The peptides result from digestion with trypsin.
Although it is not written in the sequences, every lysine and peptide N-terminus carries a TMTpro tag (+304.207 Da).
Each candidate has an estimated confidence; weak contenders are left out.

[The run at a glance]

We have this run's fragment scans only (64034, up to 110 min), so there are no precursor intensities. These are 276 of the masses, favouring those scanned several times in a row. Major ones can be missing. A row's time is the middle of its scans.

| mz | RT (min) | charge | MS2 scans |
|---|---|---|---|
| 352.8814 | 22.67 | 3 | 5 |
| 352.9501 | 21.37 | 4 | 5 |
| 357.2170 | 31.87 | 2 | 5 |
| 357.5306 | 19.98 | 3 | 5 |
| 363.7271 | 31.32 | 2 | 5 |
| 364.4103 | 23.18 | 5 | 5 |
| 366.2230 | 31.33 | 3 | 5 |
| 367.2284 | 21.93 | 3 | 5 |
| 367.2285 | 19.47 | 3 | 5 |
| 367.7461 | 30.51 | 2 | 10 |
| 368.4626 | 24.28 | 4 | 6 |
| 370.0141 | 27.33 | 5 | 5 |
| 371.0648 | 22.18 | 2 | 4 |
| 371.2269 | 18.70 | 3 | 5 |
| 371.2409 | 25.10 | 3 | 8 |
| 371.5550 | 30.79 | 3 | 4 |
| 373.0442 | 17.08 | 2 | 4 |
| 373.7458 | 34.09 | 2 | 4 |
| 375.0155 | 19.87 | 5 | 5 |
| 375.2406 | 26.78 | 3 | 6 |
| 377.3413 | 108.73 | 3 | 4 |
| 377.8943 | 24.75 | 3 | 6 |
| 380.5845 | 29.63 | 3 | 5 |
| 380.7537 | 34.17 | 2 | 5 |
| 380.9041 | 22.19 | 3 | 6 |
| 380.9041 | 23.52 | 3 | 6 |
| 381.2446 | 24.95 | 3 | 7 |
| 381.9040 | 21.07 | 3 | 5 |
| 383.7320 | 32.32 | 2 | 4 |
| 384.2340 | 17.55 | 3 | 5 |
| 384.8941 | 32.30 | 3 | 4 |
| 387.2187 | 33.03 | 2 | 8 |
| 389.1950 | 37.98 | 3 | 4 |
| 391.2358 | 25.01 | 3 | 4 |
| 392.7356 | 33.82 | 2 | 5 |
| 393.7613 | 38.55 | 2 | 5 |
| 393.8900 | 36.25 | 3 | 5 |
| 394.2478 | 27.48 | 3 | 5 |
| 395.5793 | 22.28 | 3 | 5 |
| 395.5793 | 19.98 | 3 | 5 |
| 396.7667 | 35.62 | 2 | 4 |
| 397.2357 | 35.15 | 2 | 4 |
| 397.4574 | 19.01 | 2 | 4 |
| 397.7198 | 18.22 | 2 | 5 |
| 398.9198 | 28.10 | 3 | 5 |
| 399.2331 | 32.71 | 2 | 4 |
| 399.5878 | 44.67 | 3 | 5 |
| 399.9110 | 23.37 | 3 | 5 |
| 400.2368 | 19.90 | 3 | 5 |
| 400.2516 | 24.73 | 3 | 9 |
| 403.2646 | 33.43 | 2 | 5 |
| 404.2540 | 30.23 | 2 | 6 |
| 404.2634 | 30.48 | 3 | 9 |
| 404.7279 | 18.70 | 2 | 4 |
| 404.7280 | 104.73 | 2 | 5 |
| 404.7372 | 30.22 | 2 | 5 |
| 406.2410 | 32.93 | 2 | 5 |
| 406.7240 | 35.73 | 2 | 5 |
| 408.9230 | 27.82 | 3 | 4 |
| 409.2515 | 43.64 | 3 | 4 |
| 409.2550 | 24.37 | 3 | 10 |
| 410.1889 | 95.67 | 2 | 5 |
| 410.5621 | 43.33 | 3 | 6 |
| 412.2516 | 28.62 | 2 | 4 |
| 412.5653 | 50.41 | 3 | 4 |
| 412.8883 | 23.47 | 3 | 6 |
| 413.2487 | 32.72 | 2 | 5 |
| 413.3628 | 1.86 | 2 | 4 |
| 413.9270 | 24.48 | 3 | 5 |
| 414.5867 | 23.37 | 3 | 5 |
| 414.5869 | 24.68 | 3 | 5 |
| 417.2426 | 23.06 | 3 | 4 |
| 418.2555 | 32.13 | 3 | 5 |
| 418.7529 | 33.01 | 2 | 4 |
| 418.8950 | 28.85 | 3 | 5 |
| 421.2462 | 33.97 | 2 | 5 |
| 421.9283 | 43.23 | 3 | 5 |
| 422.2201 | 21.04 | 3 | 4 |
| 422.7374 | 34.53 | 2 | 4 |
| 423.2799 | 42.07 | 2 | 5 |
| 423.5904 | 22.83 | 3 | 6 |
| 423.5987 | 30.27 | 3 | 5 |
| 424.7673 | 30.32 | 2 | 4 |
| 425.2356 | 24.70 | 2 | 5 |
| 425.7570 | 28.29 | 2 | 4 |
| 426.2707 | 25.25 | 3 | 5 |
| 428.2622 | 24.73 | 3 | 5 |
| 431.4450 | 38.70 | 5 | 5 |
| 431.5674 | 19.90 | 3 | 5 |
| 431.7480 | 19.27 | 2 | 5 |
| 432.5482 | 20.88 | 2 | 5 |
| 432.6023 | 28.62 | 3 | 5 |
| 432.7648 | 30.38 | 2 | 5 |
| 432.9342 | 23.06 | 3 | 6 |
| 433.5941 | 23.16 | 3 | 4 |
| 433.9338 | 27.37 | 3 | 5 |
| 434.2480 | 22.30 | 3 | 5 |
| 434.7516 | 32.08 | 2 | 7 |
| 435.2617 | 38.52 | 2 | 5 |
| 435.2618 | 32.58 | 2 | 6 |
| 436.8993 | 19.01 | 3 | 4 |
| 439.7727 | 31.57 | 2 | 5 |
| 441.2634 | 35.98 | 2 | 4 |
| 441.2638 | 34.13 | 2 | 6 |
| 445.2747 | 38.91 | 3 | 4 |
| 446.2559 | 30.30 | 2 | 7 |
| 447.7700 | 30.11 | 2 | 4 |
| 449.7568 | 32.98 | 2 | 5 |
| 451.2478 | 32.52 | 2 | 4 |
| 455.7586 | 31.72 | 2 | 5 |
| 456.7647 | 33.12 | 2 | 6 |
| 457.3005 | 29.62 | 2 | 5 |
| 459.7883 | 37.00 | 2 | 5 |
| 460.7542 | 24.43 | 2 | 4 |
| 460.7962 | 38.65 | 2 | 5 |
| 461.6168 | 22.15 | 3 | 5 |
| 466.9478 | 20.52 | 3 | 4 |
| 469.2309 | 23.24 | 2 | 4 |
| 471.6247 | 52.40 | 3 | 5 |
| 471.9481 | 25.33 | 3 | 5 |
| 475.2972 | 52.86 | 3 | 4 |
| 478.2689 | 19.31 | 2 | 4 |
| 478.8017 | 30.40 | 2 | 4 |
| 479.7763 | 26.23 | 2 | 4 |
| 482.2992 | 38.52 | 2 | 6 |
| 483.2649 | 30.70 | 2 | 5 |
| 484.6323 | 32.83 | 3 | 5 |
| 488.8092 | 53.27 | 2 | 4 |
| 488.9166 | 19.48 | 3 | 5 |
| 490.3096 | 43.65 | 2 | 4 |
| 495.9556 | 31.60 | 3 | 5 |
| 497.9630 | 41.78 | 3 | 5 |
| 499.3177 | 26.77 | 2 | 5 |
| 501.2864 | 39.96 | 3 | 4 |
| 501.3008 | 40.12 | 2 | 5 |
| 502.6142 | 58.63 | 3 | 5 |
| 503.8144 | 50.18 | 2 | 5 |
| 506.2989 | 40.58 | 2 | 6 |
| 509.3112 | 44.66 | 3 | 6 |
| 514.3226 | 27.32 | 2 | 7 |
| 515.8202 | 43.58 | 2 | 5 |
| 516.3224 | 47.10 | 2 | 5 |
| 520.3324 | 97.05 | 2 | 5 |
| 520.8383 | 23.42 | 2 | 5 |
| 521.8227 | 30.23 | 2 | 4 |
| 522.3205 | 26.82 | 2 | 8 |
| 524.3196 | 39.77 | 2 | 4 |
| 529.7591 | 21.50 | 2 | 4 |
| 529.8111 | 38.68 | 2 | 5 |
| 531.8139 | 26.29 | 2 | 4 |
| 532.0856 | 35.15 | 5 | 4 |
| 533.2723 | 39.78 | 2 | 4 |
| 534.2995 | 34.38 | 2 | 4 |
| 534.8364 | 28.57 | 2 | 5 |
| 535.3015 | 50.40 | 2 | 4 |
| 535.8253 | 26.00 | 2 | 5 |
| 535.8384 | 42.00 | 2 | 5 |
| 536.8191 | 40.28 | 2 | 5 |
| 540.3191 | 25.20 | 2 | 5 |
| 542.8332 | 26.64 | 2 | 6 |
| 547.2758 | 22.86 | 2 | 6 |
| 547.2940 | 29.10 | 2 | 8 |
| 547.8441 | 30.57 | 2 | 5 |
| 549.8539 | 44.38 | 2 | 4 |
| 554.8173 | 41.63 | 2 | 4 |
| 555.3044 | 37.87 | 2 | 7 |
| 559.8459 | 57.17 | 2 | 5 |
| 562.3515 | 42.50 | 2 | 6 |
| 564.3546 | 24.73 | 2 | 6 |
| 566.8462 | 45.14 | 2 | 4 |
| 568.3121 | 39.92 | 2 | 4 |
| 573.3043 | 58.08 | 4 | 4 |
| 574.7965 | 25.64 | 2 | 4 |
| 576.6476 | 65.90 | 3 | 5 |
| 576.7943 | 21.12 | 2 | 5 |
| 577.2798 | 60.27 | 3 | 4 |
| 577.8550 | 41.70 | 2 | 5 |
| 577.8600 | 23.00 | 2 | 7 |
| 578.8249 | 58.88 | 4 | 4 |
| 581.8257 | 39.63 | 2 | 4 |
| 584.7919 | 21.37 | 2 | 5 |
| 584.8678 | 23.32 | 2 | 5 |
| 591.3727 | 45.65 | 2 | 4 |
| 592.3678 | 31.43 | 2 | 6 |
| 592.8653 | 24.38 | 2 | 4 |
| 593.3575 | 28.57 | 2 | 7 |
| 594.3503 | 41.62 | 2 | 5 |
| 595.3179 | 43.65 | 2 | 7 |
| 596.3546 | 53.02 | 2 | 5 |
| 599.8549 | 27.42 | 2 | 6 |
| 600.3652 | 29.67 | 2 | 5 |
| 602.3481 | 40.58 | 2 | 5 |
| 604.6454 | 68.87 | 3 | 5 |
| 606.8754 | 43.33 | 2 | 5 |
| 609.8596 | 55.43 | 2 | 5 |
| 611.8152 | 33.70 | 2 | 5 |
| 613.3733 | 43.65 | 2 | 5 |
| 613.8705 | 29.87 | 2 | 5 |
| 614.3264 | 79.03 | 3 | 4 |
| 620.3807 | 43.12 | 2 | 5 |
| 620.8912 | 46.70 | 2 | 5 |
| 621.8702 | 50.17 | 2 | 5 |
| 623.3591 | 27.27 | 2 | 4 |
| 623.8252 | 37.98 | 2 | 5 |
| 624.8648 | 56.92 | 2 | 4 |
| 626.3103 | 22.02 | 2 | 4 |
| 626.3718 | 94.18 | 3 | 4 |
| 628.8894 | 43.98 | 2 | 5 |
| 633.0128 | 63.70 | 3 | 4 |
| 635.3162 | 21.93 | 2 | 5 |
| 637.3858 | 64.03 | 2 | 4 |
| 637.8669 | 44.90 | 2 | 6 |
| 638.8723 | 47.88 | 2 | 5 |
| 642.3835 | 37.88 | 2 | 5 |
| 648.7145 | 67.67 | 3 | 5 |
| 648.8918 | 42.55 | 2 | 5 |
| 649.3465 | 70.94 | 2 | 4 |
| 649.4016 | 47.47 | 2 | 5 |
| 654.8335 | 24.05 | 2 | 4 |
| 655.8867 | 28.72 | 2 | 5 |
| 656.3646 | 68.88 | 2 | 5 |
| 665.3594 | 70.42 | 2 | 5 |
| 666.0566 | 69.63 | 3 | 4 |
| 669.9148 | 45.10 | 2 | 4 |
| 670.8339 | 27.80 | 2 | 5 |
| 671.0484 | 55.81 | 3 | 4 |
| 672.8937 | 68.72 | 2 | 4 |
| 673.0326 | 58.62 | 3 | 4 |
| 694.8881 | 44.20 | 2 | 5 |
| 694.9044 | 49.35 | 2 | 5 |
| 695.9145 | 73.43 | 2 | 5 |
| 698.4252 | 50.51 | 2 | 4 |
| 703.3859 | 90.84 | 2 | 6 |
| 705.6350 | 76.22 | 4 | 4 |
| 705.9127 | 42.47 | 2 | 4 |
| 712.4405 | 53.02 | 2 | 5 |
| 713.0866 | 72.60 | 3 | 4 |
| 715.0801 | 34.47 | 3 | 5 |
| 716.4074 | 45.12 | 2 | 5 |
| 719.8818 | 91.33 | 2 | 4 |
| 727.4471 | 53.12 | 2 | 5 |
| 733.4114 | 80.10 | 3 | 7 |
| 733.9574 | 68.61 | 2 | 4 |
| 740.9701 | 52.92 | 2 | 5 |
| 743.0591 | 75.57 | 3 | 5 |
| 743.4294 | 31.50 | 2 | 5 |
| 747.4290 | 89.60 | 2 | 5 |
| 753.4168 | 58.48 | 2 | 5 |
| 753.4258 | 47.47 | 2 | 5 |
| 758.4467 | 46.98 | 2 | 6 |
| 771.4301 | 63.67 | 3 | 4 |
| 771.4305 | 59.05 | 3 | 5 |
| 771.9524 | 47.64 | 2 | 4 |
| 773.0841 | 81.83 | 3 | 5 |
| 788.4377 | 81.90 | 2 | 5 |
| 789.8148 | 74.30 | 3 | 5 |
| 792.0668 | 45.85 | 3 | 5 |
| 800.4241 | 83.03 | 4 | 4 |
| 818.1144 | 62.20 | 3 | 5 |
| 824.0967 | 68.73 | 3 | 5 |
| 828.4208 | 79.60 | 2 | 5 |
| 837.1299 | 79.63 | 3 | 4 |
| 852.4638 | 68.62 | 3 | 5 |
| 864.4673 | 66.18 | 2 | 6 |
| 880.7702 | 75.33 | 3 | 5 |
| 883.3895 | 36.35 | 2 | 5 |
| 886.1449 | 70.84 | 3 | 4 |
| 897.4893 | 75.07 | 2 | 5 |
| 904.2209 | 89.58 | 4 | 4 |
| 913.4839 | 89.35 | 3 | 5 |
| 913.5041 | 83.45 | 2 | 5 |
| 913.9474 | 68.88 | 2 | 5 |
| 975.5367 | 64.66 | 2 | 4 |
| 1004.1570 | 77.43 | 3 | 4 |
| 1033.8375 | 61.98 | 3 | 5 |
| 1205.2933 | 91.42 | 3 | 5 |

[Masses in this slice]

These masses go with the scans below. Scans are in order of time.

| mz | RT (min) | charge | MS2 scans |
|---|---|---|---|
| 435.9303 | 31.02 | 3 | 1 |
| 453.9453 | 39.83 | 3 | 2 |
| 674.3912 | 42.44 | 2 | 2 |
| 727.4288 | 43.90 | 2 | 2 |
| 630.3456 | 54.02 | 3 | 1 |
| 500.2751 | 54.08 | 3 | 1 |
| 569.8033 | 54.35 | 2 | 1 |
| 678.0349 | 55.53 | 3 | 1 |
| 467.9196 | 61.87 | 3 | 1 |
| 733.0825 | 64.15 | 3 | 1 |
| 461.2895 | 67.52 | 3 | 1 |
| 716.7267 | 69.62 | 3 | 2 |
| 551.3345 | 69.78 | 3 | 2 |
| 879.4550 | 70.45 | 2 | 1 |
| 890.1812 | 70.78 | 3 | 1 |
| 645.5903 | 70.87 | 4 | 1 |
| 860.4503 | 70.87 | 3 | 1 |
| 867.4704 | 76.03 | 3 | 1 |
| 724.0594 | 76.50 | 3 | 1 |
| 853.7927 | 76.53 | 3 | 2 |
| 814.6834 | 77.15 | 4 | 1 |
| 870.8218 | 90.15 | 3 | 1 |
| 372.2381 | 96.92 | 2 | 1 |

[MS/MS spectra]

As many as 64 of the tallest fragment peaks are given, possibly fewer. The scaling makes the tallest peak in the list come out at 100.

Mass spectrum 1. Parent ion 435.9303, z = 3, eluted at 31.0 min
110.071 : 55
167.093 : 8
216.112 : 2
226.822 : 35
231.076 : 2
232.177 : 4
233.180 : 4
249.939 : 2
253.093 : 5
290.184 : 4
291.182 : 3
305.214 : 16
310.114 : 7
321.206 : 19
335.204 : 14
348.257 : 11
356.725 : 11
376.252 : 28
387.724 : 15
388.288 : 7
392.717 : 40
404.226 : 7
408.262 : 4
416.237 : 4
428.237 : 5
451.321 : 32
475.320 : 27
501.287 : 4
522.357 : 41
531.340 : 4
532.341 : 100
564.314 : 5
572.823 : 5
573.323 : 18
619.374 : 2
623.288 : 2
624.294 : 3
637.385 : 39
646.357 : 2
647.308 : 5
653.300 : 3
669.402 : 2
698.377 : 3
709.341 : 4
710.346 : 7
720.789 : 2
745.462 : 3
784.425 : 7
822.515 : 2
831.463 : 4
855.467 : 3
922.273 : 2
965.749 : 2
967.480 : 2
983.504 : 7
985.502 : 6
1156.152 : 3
Peaks accounted for: 451.321 y_1, 522.357 y_2, 637.385 y_3, 387.724 y_4 2+, 831.463 y_5, 416.237 y_5 2+, 376.252 b_1, 475.320 b_2, 532.341 b_3, 669.402 b_4, 335.204 b_4 2+, 784.425 b_5, 392.717 b_5 2+, 855.467 b_6, 428.237 b_6 2+, 619.374 y_3-H2O, 348.257 a_1, 253.093 int. HD, 310.114 int. GHD, 110.071 immonium H, 305.214 tag ion
Best hit: AVGHDAK
Assignment confidence: 99%

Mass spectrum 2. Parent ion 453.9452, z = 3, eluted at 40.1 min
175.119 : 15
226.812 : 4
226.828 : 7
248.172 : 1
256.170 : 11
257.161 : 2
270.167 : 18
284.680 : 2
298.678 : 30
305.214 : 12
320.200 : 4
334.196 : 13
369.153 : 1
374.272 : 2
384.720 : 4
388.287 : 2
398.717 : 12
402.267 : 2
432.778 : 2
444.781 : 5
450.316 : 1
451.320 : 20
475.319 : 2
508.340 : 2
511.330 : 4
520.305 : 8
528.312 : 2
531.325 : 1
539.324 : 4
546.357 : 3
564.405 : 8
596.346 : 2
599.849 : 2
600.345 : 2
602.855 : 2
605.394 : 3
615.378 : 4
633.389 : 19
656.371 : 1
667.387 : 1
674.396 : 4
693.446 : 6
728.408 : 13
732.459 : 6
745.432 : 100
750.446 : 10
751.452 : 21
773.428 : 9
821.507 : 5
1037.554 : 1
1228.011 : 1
Peaks accounted for: 451.320 y_1, 564.405 y_2, 693.446 y_3, 821.507 y_5, 402.267 b_1, 539.324 b_2, 270.167 b_2 2+, 596.346 b_3, 298.678 b_3 2+, 667.387 b_4, 334.196 b_4 2+, 398.717 b_5 2+, 374.272 a_1, 511.330 a_2, 305.214 tag ion
Best hit: PHGAELK
Assignment confidence: 99%

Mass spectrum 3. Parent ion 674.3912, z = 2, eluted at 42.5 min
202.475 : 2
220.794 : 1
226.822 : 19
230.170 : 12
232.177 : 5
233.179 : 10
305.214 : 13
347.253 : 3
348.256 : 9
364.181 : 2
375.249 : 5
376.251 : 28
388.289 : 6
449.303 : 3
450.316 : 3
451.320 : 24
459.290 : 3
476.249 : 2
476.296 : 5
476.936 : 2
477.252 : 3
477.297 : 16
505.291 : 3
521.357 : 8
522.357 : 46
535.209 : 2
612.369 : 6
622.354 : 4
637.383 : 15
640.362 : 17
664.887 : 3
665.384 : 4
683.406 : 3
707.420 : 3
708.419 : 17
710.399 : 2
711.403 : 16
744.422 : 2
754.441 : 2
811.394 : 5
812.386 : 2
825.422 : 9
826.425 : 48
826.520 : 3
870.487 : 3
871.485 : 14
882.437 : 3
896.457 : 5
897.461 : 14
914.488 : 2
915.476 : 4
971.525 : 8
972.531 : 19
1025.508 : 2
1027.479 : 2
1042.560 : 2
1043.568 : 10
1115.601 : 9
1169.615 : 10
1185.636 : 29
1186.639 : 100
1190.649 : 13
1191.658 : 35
Peaks accounted for: 451.320 y_1, 522.357 y_2, 637.383 y_3, 708.419 y_4, 871.485 y_5, 972.531 y_6, 376.251 b_1, 477.297 b_2, 640.362 b_3, 711.403 b_4, 826.425 b_5, 897.461 b_6, 459.290 b_2-H2O, 622.354 b_3-H2O, 348.256 a_1, 449.303 a_2, 612.369 a_3, 683.406 a_4, 665.384 precursor-H2O 2+, 305.214 tag ion
Best hit: ATYADAK
Assignment confidence: 99%

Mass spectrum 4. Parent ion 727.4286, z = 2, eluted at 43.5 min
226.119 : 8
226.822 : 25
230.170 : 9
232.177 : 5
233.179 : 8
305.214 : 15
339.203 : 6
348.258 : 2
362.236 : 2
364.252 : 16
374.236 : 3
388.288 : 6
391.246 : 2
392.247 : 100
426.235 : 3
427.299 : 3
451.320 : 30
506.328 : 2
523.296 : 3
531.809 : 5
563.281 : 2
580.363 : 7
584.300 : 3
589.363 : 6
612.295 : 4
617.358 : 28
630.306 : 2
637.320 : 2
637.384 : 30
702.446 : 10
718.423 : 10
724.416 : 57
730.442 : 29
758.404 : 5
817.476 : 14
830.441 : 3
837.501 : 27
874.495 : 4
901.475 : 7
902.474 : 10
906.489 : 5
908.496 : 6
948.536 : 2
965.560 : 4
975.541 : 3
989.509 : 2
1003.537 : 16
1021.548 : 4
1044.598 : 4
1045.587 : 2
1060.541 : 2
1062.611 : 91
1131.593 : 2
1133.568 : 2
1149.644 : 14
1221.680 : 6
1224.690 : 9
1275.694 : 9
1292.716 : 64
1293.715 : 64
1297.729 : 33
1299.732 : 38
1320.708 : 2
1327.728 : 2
Peaks accounted for: 451.320 y_1, 580.363 y_2, 637.384 y_3, 724.416 y_4, 837.501 y_5, 965.560 y_6, 1062.611 y_7, 531.809 y_7 2+, 392.247 b_1, 617.358 b_3, 730.442 b_4, 817.476 b_5, 874.495 b_6, 1003.537 b_7, 948.536 y_6-NH3, 1044.598 y_7-H2O, 1045.587 y_7-NH3, 523.296 y_7-NH3 2+, 364.252 a_1, 589.363 a_3, 702.446 a_4, 975.541 a_7, 718.423 precursor-H2O 2+, 226.119 int. PQ, 339.203 int. PQI, 426.235 int. PQIS, 612.295 int. PQISGE, 305.214 tag ion
Best hit: SPQISGEK
Assignment confidence: 99%

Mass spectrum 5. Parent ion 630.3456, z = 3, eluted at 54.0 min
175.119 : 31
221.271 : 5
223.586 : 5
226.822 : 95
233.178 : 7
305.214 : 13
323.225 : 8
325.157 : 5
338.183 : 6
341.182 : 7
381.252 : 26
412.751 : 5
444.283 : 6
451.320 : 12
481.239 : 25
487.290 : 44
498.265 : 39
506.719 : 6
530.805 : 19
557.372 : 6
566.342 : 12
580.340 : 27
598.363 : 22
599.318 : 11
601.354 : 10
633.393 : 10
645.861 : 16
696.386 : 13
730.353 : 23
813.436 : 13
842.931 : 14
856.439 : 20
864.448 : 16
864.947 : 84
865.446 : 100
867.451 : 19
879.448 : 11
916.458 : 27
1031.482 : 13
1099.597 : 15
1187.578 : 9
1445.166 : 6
Peaks accounted for: 175.119 y_1, 498.265 y_4, 599.318 y_5, 730.353 y_6, 916.458 y_8, 1031.482 y_9, 1187.578 y_11, 487.290 b_6 2+, 530.805 b_7 2+, 580.340 b_8 2+, 645.861 b_9 2+, 696.386 b_10 2+, 481.239 y_4-NH3, 557.372 b_2-NH3, 305.214 tag ion
Best hit: RLQGVDSVMTPPER
Assignment confidence: 99%

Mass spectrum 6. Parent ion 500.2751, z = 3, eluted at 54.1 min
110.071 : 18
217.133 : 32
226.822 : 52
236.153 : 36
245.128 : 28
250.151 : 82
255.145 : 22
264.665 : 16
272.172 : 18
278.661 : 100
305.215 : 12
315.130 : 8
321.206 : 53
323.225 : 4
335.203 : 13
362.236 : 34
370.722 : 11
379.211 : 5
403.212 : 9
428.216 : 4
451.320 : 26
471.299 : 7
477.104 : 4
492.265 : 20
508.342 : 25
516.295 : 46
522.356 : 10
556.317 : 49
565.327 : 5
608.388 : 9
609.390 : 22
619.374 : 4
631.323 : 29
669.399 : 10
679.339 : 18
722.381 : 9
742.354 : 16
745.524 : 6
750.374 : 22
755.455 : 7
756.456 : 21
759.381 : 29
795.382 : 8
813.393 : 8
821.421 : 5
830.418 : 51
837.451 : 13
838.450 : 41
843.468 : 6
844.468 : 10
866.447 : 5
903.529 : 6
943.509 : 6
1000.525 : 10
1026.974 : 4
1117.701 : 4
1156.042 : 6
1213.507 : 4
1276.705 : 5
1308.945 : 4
Peaks accounted for: 272.172 y_2, 403.212 y_3, 516.295 y_4, 631.323 y_5, 759.381 y_6, 830.418 y_7, 943.509 y_8, 1000.525 y_9, 362.236 b_1, 250.151 b_2 2+, 556.317 b_3, 278.661 b_3 2+, 669.399 b_4, 335.203 b_4 2+, 370.722 b_5 2+, 492.265 b_7 2+, 255.145 y_2-NH3, 742.354 y_6-NH3, 813.393 y_7-NH3, 471.299 a_2, 315.130 int. AQD, 379.211 int. HGIA, 428.216 int. IAQD, 110.071 immonium H, 305.215 tag ion
Best hit: GHGIAQDLMPR
Assignment confidence: 99%

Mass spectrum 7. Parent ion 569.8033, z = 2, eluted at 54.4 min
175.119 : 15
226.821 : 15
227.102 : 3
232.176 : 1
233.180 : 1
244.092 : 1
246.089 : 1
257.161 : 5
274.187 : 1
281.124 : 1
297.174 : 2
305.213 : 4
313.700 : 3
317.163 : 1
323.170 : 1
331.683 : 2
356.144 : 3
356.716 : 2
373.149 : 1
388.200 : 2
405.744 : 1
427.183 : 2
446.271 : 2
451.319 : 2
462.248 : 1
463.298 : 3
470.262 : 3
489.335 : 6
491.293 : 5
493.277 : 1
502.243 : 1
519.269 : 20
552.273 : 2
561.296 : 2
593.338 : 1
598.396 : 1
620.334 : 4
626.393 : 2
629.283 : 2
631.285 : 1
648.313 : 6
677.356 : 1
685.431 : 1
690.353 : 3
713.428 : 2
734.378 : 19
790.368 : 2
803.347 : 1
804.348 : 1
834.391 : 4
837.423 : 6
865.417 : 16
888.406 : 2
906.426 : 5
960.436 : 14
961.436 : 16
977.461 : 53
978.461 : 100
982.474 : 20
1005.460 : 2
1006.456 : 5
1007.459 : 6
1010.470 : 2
Peaks accounted for: 175.119 y_1, 274.187 y_2, 462.248 y_4, 519.269 y_5, 648.313 y_6, 491.293 b_1, 620.334 b_2, 677.356 b_3, 734.378 b_4, 865.417 b_5, 257.161 y_2-NH3, 388.200 y_3-NH3, 502.243 y_5-NH3, 631.285 y_6-NH3, 463.298 a_1, 837.423 a_5, 244.092 int. EGG, 246.089 int. GGM, 305.213 tag ion
Best hit: WEGGMVR
Assignment confidence: 99%

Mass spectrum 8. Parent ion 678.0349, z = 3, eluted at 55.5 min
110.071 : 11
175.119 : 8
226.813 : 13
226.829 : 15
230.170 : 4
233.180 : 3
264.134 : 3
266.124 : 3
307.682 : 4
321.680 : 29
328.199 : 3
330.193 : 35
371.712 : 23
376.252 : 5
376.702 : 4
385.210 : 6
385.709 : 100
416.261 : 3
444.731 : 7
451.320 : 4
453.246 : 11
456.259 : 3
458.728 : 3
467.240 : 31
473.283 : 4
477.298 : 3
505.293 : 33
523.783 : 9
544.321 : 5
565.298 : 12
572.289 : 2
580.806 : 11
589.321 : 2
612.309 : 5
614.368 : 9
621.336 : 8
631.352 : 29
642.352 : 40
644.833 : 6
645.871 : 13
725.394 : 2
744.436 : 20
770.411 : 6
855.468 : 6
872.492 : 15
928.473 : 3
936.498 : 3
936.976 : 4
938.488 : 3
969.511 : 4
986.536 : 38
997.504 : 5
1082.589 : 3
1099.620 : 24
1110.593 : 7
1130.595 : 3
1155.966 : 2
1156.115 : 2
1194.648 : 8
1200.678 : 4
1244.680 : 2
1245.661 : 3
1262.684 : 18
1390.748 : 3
Peaks accounted for: 175.119 y_1, 473.283 y_4, 544.321 y_5, 631.352 y_6, 744.436 y_7, 872.492 y_8, 986.536 y_9, 1099.620 y_10, 1262.684 y_11, 1390.748 y_12, 376.252 b_1, 505.293 b_2, 642.352 b_3, 321.680 b_3 2+, 770.411 b_4, 385.709 b_4 2+, 467.240 b_5 2+, 523.783 b_6 2+, 580.806 b_7 2+, 644.833 b_8 2+, 328.199 y_3-NH3, 456.259 y_4-NH3, 855.468 y_8-NH3, 969.511 y_9-NH3, 1082.589 y_10-NH3, 1244.680 y_11-H2O, 1245.661 y_11-NH3, 376.702 b_4-H2O 2+, 458.728 b_5-NH3 2+, 572.289 b_7-NH3 2+, 477.298 a_2, 266.124 int. HQ, 110.071 immonium H
Best hit: AEHQYLNQLSAQGIR
Assignment confidence: 99%

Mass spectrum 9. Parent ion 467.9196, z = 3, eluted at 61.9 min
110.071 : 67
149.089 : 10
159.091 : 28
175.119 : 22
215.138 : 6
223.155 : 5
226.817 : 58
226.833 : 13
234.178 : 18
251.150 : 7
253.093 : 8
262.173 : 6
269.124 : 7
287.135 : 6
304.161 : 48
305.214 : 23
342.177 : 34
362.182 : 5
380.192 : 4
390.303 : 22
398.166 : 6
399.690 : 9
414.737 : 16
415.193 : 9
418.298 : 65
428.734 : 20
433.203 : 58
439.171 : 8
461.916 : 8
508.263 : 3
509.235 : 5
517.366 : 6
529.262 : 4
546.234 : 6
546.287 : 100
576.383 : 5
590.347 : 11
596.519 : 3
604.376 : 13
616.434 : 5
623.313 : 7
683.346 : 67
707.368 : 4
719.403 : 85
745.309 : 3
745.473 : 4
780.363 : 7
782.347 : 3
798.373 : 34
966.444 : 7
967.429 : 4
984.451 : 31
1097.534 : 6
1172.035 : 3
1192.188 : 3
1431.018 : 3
Peaks accounted for: 175.119 y_1, 304.161 y_2, 433.203 y_3, 546.287 y_4, 683.346 y_5, 342.177 y_5 2+, 798.373 y_6, 399.690 y_6 2+, 984.451 y_7, 418.298 b_1, 604.376 b_2, 719.403 b_3, 428.734 b_4 2+, 287.135 y_2-NH3, 415.193 y_3-H2O, 529.262 y_4-NH3, 780.363 y_6-H2O, 966.444 y_7-H2O, 967.429 y_7-NH3, 390.303 a_1, 576.383 a_2, 461.916 precursor-H2O 3+, 223.155 int. HL-CO, 251.150 int. HL, 253.093 int. DH, 362.182 int. HLE-H2O, 380.192 int. HLE, 439.171 int. WDH, 509.235 int. HLEE, 110.071 immonium H, 159.091 immonium W, 305.214 tag ion
Best hit: LWDHLEER
Assignment confidence: 99%

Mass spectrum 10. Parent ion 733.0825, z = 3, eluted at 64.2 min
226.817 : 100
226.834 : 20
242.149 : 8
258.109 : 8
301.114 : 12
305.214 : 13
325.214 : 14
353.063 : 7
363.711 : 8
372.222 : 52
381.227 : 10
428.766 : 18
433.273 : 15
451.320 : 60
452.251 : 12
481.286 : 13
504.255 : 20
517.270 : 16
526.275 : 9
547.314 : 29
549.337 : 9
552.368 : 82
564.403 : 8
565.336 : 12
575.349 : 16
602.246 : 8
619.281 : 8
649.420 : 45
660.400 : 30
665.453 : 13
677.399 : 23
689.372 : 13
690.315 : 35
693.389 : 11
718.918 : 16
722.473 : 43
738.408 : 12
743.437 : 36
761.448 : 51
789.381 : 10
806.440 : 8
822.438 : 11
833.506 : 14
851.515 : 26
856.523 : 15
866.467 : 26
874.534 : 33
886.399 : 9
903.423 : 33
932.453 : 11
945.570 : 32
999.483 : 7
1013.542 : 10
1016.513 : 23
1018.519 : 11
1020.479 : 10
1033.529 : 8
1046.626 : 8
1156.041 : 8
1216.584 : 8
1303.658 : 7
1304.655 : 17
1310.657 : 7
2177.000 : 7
Peaks accounted for: 451.320 y_1, 552.368 y_2, 665.453 y_3, 722.473 y_4, 851.515 y_5, 433.273 b_2, 547.314 b_3, 660.400 b_4, 761.448 b_5, 874.534 b_6, 945.570 b_7, 1046.626 b_8, 833.506 y_5-H2O, 481.286 y_6-H2O 2+, 743.437 b_5-H2O, 856.523 b_6-H2O, 301.114 int. N[Deamidated]GQ, 305.214 tag ion
Best hit: GANLTLATN[Deamidated]GQEGLTK
Assignment confidence: 85%

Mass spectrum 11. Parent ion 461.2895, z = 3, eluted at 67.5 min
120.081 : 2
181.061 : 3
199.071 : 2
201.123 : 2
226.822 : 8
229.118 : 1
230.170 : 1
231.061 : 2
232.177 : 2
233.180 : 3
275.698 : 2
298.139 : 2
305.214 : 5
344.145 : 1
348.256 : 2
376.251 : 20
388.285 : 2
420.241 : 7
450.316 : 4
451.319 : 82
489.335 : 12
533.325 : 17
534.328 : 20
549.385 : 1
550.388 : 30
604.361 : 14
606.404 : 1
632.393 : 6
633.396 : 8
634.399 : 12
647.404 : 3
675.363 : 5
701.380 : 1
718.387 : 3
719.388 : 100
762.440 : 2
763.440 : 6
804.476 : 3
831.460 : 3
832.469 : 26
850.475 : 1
Peaks accounted for: 451.319 y_1, 550.388 y_2, 275.698 y_2 2+, 376.251 b_1, 489.335 b_2, 604.361 b_3, 719.388 b_4, 832.469 b_5, 701.380 b_4-H2O, 348.256 a_1, 804.476 a_5, 201.123 int. LD-CO, 229.118 int. LD, 231.061 int. DD, 344.145 int. LDD, 305.214 tag ion
Best hit: ALDDLVK
Assignment confidence: 50%
Also possible: AIDDLVK (50%)

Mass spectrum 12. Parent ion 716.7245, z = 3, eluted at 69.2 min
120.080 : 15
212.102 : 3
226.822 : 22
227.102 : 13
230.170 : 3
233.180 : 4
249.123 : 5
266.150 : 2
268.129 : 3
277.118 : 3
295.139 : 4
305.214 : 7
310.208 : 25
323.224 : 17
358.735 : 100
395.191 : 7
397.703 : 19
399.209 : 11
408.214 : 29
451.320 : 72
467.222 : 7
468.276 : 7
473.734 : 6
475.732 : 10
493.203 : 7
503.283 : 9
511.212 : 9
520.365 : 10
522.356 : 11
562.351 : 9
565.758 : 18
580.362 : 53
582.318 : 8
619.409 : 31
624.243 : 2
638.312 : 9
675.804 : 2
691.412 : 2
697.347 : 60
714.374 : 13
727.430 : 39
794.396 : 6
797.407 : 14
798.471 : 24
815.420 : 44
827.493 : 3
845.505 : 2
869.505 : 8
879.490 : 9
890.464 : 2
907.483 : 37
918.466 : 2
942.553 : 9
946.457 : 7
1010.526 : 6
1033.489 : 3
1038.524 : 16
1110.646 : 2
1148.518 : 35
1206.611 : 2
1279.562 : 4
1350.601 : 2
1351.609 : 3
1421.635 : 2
Peaks accounted for: 451.320 y_1, 522.356 y_2, 619.409 y_3, 310.208 y_3 2+, 358.735 y_4 2+, 845.505 y_5, 942.553 y_6, 1110.646 y_8, 468.276 b_1, 582.318 b_2, 697.347 b_3, 794.396 b_4, 907.483 b_5, 1038.524 b_6, 1206.611 b_8, 827.493 y_5-H2O, 890.464 b_5-NH3, 879.490 a_5, 1010.526 a_6, 227.102 int. PE, 266.150 int. PAP, 395.191 int. PAPE, 305.214 tag ion
Best hit: YNDPLMPAPEPPAK
Assignment confidence: 99%

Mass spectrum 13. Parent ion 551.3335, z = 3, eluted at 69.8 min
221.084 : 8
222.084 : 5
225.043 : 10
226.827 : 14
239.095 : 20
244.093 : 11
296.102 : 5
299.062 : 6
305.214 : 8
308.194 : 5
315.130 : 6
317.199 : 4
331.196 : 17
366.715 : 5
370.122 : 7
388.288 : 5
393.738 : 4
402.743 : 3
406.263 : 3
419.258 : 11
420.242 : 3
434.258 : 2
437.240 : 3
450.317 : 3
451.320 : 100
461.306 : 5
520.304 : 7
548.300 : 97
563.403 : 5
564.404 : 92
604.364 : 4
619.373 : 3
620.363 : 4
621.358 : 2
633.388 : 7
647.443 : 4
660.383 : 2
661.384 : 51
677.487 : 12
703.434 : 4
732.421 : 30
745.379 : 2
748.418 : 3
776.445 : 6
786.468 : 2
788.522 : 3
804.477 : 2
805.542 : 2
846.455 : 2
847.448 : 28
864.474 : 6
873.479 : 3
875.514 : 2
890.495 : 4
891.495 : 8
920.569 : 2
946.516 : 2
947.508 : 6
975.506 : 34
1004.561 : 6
Peaks accounted for: 451.320 y_1, 564.404 y_2, 677.487 y_3, 805.542 y_4, 920.569 y_5, 419.258 b_1, 548.300 b_2, 661.384 b_3, 732.421 b_4, 847.448 b_5, 975.506 b_6, 788.522 y_4-NH3, 520.304 a_2, 633.388 a_3, 947.508 a_6, 244.093 int. DQ, 315.130 int. ADQ, 305.214 tag ion
Best hit: NEIADQILK
Assignment confidence: 99%

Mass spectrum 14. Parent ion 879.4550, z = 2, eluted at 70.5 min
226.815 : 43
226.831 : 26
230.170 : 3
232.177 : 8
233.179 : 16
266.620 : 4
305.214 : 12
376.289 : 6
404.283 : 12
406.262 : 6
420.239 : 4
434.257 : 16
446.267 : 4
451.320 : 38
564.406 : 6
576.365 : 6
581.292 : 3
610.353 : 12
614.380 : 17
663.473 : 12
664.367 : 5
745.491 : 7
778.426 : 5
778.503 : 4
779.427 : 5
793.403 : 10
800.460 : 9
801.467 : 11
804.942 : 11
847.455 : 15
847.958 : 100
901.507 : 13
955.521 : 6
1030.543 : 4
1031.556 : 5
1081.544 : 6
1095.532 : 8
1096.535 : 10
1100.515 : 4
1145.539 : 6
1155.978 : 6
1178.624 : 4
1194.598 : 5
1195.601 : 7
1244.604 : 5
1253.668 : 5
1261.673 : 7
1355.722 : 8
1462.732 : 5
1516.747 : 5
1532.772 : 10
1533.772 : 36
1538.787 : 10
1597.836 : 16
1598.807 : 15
Peaks accounted for: 451.320 y_1, 614.380 y_2, 800.460 y_3, 901.507 y_4, 1030.543 y_5, 434.257 b_1, 581.292 b_2, 793.403 b_4-CH4SO, 406.262 a_1, 847.455 precursor-CH4SO 2+, 305.214 tag ion
Best hit: EM[Oxidation]FETWYK
Assignment confidence: 99%
Further peaks fit a co-eluting peptide: VTASDAMDVIK, 2+, precursor 879.50. Ions: 564.406 y_2, 576.365 b_3, 663.473 y_3, 778.426 b_5, 1095.532 b_8, 1194.598 b_9, 1253.668 y_9

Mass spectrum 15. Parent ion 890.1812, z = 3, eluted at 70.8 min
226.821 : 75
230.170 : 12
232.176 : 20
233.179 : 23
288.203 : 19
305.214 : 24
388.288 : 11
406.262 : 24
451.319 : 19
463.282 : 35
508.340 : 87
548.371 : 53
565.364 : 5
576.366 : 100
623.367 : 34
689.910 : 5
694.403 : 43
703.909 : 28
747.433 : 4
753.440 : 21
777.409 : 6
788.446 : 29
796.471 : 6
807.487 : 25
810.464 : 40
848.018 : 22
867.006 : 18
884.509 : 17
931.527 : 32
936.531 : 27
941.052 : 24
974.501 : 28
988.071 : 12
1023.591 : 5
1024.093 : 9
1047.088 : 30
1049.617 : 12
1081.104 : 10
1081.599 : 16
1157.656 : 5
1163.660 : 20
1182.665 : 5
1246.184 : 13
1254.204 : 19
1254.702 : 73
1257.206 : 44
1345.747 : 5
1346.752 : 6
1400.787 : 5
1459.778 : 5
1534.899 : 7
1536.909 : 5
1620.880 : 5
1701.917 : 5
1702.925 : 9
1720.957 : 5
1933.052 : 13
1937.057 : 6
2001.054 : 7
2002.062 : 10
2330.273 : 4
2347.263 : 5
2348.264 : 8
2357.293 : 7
Peaks accounted for: 451.319 y_1, 508.340 y_2, 623.367 y_3, 694.403 y_4, 807.487 y_5, 936.531 y_6, 1049.617 y_7, 1163.660 y_8, 848.018 y_10 2+, 941.052 y_12 2+, 1047.088 y_14 2+, 406.262 b_1, 463.282 b_2, 576.366 b_3, 788.446 b_5, 974.501 b_7, 703.909 b_8 2+, 753.440 b_9 2+, 810.464 b_10 2+, 867.006 b_11 2+, 931.527 b_12 2+, 988.071 b_13 2+, 1023.591 b_14 2+, 1081.104 b_15 2+, 548.371 a_3, 884.509 precursor-NH3 3+, 305.214 tag ion, 1024.093 b_14 2+ isotope, 1081.599 b_15 2+ isotope
Best hit: TGIPDADKVNIQ[Deamidated]IADGK
Assignment confidence: 99%

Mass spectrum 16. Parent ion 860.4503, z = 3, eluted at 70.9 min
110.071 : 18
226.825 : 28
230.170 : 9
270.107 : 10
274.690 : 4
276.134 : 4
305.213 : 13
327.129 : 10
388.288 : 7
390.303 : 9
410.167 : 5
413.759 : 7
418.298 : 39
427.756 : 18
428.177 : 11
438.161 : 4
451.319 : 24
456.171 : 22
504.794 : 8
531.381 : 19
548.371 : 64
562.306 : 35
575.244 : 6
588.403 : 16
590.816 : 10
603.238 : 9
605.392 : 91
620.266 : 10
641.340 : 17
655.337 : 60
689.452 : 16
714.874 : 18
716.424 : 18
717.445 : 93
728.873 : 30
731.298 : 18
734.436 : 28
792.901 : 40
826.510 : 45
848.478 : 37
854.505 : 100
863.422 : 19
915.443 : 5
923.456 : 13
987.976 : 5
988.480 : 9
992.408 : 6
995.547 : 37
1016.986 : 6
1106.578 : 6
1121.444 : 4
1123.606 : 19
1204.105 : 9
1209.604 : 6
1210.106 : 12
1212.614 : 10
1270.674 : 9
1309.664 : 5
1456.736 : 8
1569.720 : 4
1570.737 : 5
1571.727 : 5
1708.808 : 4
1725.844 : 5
Peaks accounted for: 451.319 y_1, 548.371 y_2, 274.690 y_2 2+, 605.392 y_3, 734.436 y_4, 848.478 y_5, 995.547 y_6, 1270.674 y_8, 1725.844 y_13, 863.422 y_13 2+, 418.298 b_1, 531.381 b_2, 588.403 b_3, 717.445 b_4, 854.505 b_5, 427.756 b_5 2+, 504.794 b_7 2+, 1123.606 b_8, 562.306 b_8 2+, 590.816 b_9 2+, 1309.664 b_10, 655.337 b_10 2+, 1456.736 b_11, 728.873 b_11 2+, 792.901 b_12 2+, 923.456 b_14 2+, 987.976 b_15 2+, 716.424 y_4-H2O, 1106.578 y_7-NH3, 1708.808 y_13-NH3, 390.303 a_1, 689.452 a_4, 826.510 a_5, 270.107 int. PGD, 276.134 int. FQ, 327.129 int. PGDG, 456.171 int. PGDGE, 603.238 int. PGDGEF, 110.071 immonium H, 305.213 tag ion, 988.480 b_15 2+ isotope
Best hit: ILGEHPGDGEFQFNEGPK
Assignment confidence: 99%

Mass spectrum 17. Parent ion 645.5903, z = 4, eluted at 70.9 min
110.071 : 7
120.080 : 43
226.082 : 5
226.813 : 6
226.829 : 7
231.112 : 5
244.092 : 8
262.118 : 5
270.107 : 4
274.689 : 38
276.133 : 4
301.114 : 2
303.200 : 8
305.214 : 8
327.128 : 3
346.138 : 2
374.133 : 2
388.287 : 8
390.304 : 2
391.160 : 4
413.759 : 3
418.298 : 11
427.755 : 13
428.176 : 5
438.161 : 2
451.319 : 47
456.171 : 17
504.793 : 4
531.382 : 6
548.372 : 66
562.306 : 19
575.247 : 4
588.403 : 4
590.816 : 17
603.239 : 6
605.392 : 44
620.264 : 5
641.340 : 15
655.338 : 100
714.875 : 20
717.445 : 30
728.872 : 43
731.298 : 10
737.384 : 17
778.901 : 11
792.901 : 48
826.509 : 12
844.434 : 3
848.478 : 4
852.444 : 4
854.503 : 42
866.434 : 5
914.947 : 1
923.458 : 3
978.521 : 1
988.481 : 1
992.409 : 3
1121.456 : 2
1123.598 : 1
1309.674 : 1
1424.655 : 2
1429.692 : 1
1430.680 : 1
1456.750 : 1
Same neutral mass as scan 16, in a different charge state and at about the same time. Recurring here: scan 16's b_11 2+, b_12 2+, b_14 2+, y_1, y_2, y_2 2+, y_3 and y_5.
Peaks accounted for: 451.319 y_1, 548.372 y_2, 274.689 y_2 2+, 605.392 y_3, 303.200 y_3 2+, 848.478 y_5, 418.298 b_1, 531.382 b_2, 588.403 b_3, 717.445 b_4, 854.503 b_5, 427.755 b_5 2+, 504.793 b_7 2+, 1123.598 b_8, 562.306 b_8 2+, 590.816 b_9 2+, 1309.674 b_10, 655.338 b_10 2+, 728.872 b_11 2+, 792.901 b_12 2+, 866.434 b_13 2+, 923.458 b_14 2+, 978.521 y_6-NH3, 914.947 b_14-NH3 2+, 390.304 a_1, 826.509 a_5, 226.082 int. NE-H2O, 244.092 int. NE, 262.118 int. FN, 270.107 int. PGD, 276.133 int. FQ, 301.114 int. NEG, 327.128 int. PGDG, 391.160 int. FNE, 456.171 int. PGDGE, 603.239 int. PGDGEF, 110.071 immonium H, 120.080 immonium F, 305.214 tag ion
Best hit: ILGEHPGDGEFQFNEGPK
Assignment confidence: 99%

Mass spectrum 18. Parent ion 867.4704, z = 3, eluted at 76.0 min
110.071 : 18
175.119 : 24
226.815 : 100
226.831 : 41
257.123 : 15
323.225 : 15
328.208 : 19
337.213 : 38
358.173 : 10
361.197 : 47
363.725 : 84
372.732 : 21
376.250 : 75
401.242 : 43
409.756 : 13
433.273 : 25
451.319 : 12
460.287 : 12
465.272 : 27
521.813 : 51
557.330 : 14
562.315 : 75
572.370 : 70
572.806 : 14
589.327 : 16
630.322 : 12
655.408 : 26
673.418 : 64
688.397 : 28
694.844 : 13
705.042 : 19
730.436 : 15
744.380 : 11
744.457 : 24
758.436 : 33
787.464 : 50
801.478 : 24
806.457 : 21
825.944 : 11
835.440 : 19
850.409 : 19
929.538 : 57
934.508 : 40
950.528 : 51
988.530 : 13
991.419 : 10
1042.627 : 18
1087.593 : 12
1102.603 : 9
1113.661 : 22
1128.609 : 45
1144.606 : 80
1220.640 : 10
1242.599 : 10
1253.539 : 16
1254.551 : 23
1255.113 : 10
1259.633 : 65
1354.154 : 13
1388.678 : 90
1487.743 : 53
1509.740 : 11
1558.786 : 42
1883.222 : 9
Peaks accounted for: 175.119 y_1, 460.287 y_4, 589.327 y_5, 688.397 y_6, 787.464 y_7, 950.528 y_8, 1087.593 y_9, 1144.606 y_10, 572.806 y_10 2+, 1259.633 y_11, 630.322 y_11 2+, 1388.678 y_12, 694.844 y_12 2+, 1487.743 y_13, 744.380 y_13 2+, 1558.786 y_14, 376.250 b_1, 572.370 b_3, 673.418 b_4, 744.457 b_5, 801.478 b_6, 929.538 b_7, 1042.627 b_8, 1113.661 b_9, 825.944 b_14 2+, 1242.599 y_11-NH3, 655.408 b_4-H2O, 257.123 int. AGQ, 358.173 int. TAGQ, 110.071 immonium H
Best hit: APVTAGQLAVEN[Deamidated]GHYVVETLAR
Assignment confidence: 99%

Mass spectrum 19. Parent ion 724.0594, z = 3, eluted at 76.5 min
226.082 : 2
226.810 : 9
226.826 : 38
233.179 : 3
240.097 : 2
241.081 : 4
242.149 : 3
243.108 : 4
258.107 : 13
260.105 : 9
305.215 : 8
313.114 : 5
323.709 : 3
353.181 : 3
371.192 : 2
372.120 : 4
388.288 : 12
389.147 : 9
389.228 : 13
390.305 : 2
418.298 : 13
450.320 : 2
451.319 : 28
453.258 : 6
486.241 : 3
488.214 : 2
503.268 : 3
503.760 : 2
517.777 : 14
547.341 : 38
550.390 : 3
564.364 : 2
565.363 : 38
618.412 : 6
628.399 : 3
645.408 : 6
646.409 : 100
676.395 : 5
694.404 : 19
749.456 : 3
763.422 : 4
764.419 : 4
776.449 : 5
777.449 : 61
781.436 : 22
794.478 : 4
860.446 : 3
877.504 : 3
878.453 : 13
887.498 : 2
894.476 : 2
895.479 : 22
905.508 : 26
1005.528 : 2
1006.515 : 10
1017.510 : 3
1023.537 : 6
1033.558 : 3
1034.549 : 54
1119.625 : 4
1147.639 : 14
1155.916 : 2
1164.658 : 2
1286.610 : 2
Peaks accounted for: 451.319 y_1, 565.363 y_2, 694.404 y_3, 781.436 y_4, 895.479 y_5, 1023.537 y_6, 418.298 b_1, 547.341 b_2, 646.409 b_3, 777.449 b_4, 905.508 b_5, 1034.549 b_6, 1147.639 b_7, 676.395 y_3-H2O, 763.422 y_4-H2O, 878.453 y_5-NH3, 1005.528 y_6-H2O, 1006.515 y_6-NH3, 503.268 y_6-H2O 2+, 503.760 y_6-NH3 2+, 628.399 b_3-H2O, 887.498 b_5-H2O, 390.305 a_1, 618.412 a_3, 749.456 a_4, 240.097 int. QE-H2O, 242.149 int. LQ, 243.108 int. QN, 258.107 int. QE, 260.105 int. MQ, 353.181 int. QEL-H2O, 371.192 int. QEL, 389.147 int. MQE, 488.214 int. EVMQ, 305.215 tag ion
Best hit: LEVMQELQNSENK
Assignment confidence: 99%

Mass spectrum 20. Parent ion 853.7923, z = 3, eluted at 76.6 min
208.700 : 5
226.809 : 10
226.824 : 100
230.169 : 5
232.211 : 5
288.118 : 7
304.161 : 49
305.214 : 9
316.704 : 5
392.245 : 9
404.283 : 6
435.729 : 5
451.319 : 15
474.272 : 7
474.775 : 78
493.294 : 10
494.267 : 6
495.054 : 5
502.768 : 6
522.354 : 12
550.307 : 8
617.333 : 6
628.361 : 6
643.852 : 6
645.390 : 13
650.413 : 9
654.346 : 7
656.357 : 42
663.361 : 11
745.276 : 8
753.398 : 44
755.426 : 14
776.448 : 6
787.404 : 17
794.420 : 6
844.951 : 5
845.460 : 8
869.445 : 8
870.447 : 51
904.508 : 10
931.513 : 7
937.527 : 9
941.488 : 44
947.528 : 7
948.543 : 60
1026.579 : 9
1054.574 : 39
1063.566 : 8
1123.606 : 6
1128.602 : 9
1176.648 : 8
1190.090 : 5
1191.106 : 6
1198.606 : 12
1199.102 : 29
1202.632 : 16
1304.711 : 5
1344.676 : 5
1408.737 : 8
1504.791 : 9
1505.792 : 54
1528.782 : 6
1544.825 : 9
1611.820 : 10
Peaks accounted for: 304.161 y_2, 948.543 y_5, 474.775 y_5 2+, 1063.566 y_6, 1176.648 y_7, 654.346 y_8 2+, 1408.737 y_9, 1505.792 y_10, 753.398 y_10 2+, 845.460 y_12 2+, 392.245 b_1, 493.294 b_2, 656.357 b_3, 755.426 b_4, 870.447 b_5, 941.488 b_6, 1054.574 b_7, 1611.820 b_12, 1128.602 b_15 2+, 931.513 y_5-NH3, 628.361 a_3, 1026.579 a_7, 645.390 int. DPK, 305.214 tag ion
Best hit: STYVDALPTMIDPKDER
Assignment confidence: 99%

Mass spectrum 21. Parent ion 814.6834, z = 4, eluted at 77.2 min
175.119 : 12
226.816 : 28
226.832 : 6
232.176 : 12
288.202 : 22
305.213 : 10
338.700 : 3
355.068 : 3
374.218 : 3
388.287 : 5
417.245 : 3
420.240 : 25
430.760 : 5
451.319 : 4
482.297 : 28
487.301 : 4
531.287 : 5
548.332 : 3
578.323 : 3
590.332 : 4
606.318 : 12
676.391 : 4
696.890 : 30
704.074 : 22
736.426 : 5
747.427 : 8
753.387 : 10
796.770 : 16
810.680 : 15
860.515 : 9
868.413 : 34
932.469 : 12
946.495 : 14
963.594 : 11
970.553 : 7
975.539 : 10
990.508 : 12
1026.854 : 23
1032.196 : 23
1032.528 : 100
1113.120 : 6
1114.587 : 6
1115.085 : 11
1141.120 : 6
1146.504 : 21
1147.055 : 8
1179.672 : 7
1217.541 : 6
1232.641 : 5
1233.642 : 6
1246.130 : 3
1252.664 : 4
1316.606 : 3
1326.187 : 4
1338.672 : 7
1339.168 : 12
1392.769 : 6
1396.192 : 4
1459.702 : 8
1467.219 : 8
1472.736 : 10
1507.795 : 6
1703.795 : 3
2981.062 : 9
Peaks accounted for: 175.119 y_1, 288.202 y_2, 417.245 y_3, 531.287 y_4, 963.594 y_5, 482.297 y_5 2+, 1179.672 y_7, 590.332 y_7 2+, 1392.769 y_9, 696.890 y_9 2+, 1507.795 y_10, 970.553 y_11 2+, 704.074 y_13 3+, 1113.120 y_14 2+, 796.770 y_15 3+, 420.240 b_1, 606.318 b_2, 753.387 b_3, 868.413 b_4, 1146.504 b_6, 1217.541 b_7, 1316.606 b_8, 932.469 b_10 2+, 1147.055 b_14 2+, 578.323 a_2, 548.332 int. KD, 676.391 int. KNE, 305.213 tag ion
Best hit: DWFDYDAVKDNVTDKNELR
Assignment confidence: 99%

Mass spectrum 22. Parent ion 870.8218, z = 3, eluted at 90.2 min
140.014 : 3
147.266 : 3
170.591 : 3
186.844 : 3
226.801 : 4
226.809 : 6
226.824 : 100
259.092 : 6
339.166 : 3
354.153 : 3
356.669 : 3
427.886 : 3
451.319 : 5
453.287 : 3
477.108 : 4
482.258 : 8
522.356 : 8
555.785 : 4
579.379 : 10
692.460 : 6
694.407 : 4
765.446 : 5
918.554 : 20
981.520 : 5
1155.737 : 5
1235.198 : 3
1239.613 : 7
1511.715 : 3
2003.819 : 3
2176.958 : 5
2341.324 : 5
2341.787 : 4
Peaks accounted for: 451.319 y_1, 522.356 y_2, 579.379 y_3, 692.460 y_4, 918.554 y_6, 694.407 b_3, 765.446 b_4, 981.520 b_6, 1239.613 b_8
Best hit: FLEASEEELLQVPEIGAK
Assignment confidence: 99%

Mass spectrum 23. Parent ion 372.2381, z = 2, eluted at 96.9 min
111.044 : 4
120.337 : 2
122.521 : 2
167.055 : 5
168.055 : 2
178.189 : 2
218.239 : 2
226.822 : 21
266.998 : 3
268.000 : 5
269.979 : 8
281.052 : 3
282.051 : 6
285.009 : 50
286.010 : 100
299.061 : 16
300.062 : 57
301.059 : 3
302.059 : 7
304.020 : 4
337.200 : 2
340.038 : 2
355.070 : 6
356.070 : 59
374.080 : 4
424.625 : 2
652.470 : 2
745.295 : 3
Peaks accounted for: no ion series assigned
Best hit: none found

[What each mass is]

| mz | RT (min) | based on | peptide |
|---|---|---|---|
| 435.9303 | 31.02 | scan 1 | AVGHDAK |
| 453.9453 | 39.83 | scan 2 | PHGAELK |
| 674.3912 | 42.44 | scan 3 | ATYADAK |
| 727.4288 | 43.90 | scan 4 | SPQISGEK |
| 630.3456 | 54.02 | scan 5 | RLQGVDSVMTPPER |
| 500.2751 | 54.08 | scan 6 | GHGIAQDLMPR |
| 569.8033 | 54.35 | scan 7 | WEGGMVR |
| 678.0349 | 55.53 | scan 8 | AEHQYLNQLSAQGIR |
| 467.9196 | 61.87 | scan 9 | LWDHLEER |
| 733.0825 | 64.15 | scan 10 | GANLTLATN[Deamidated]GQEGLTK |
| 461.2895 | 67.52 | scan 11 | ALDDLVK (I or L uncertain) |
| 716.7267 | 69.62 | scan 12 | YNDPLMPAPEPPAK |
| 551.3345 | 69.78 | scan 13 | NEIADQILK |
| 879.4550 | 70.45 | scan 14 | EM[Oxidation]FETWYK |
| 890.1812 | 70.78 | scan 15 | TGIPDADKVNIQ[Deamidated]IADGK |
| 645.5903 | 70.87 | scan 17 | ILGEHPGDGEFQFNEGPK |
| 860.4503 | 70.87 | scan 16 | ILGEHPGDGEFQFNEGPK |
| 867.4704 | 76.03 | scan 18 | APVTAGQLAVEN[Deamidated]GHYVVETLAR |
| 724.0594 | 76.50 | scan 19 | LEVMQELQNSENK |
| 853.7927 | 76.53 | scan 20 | STYVDALPTMIDPKDER |
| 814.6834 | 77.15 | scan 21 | DWFDYDAVKDNVTDKNELR |
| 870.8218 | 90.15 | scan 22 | FLEASEEELLQVPEIGAK |
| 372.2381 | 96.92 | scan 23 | unknown |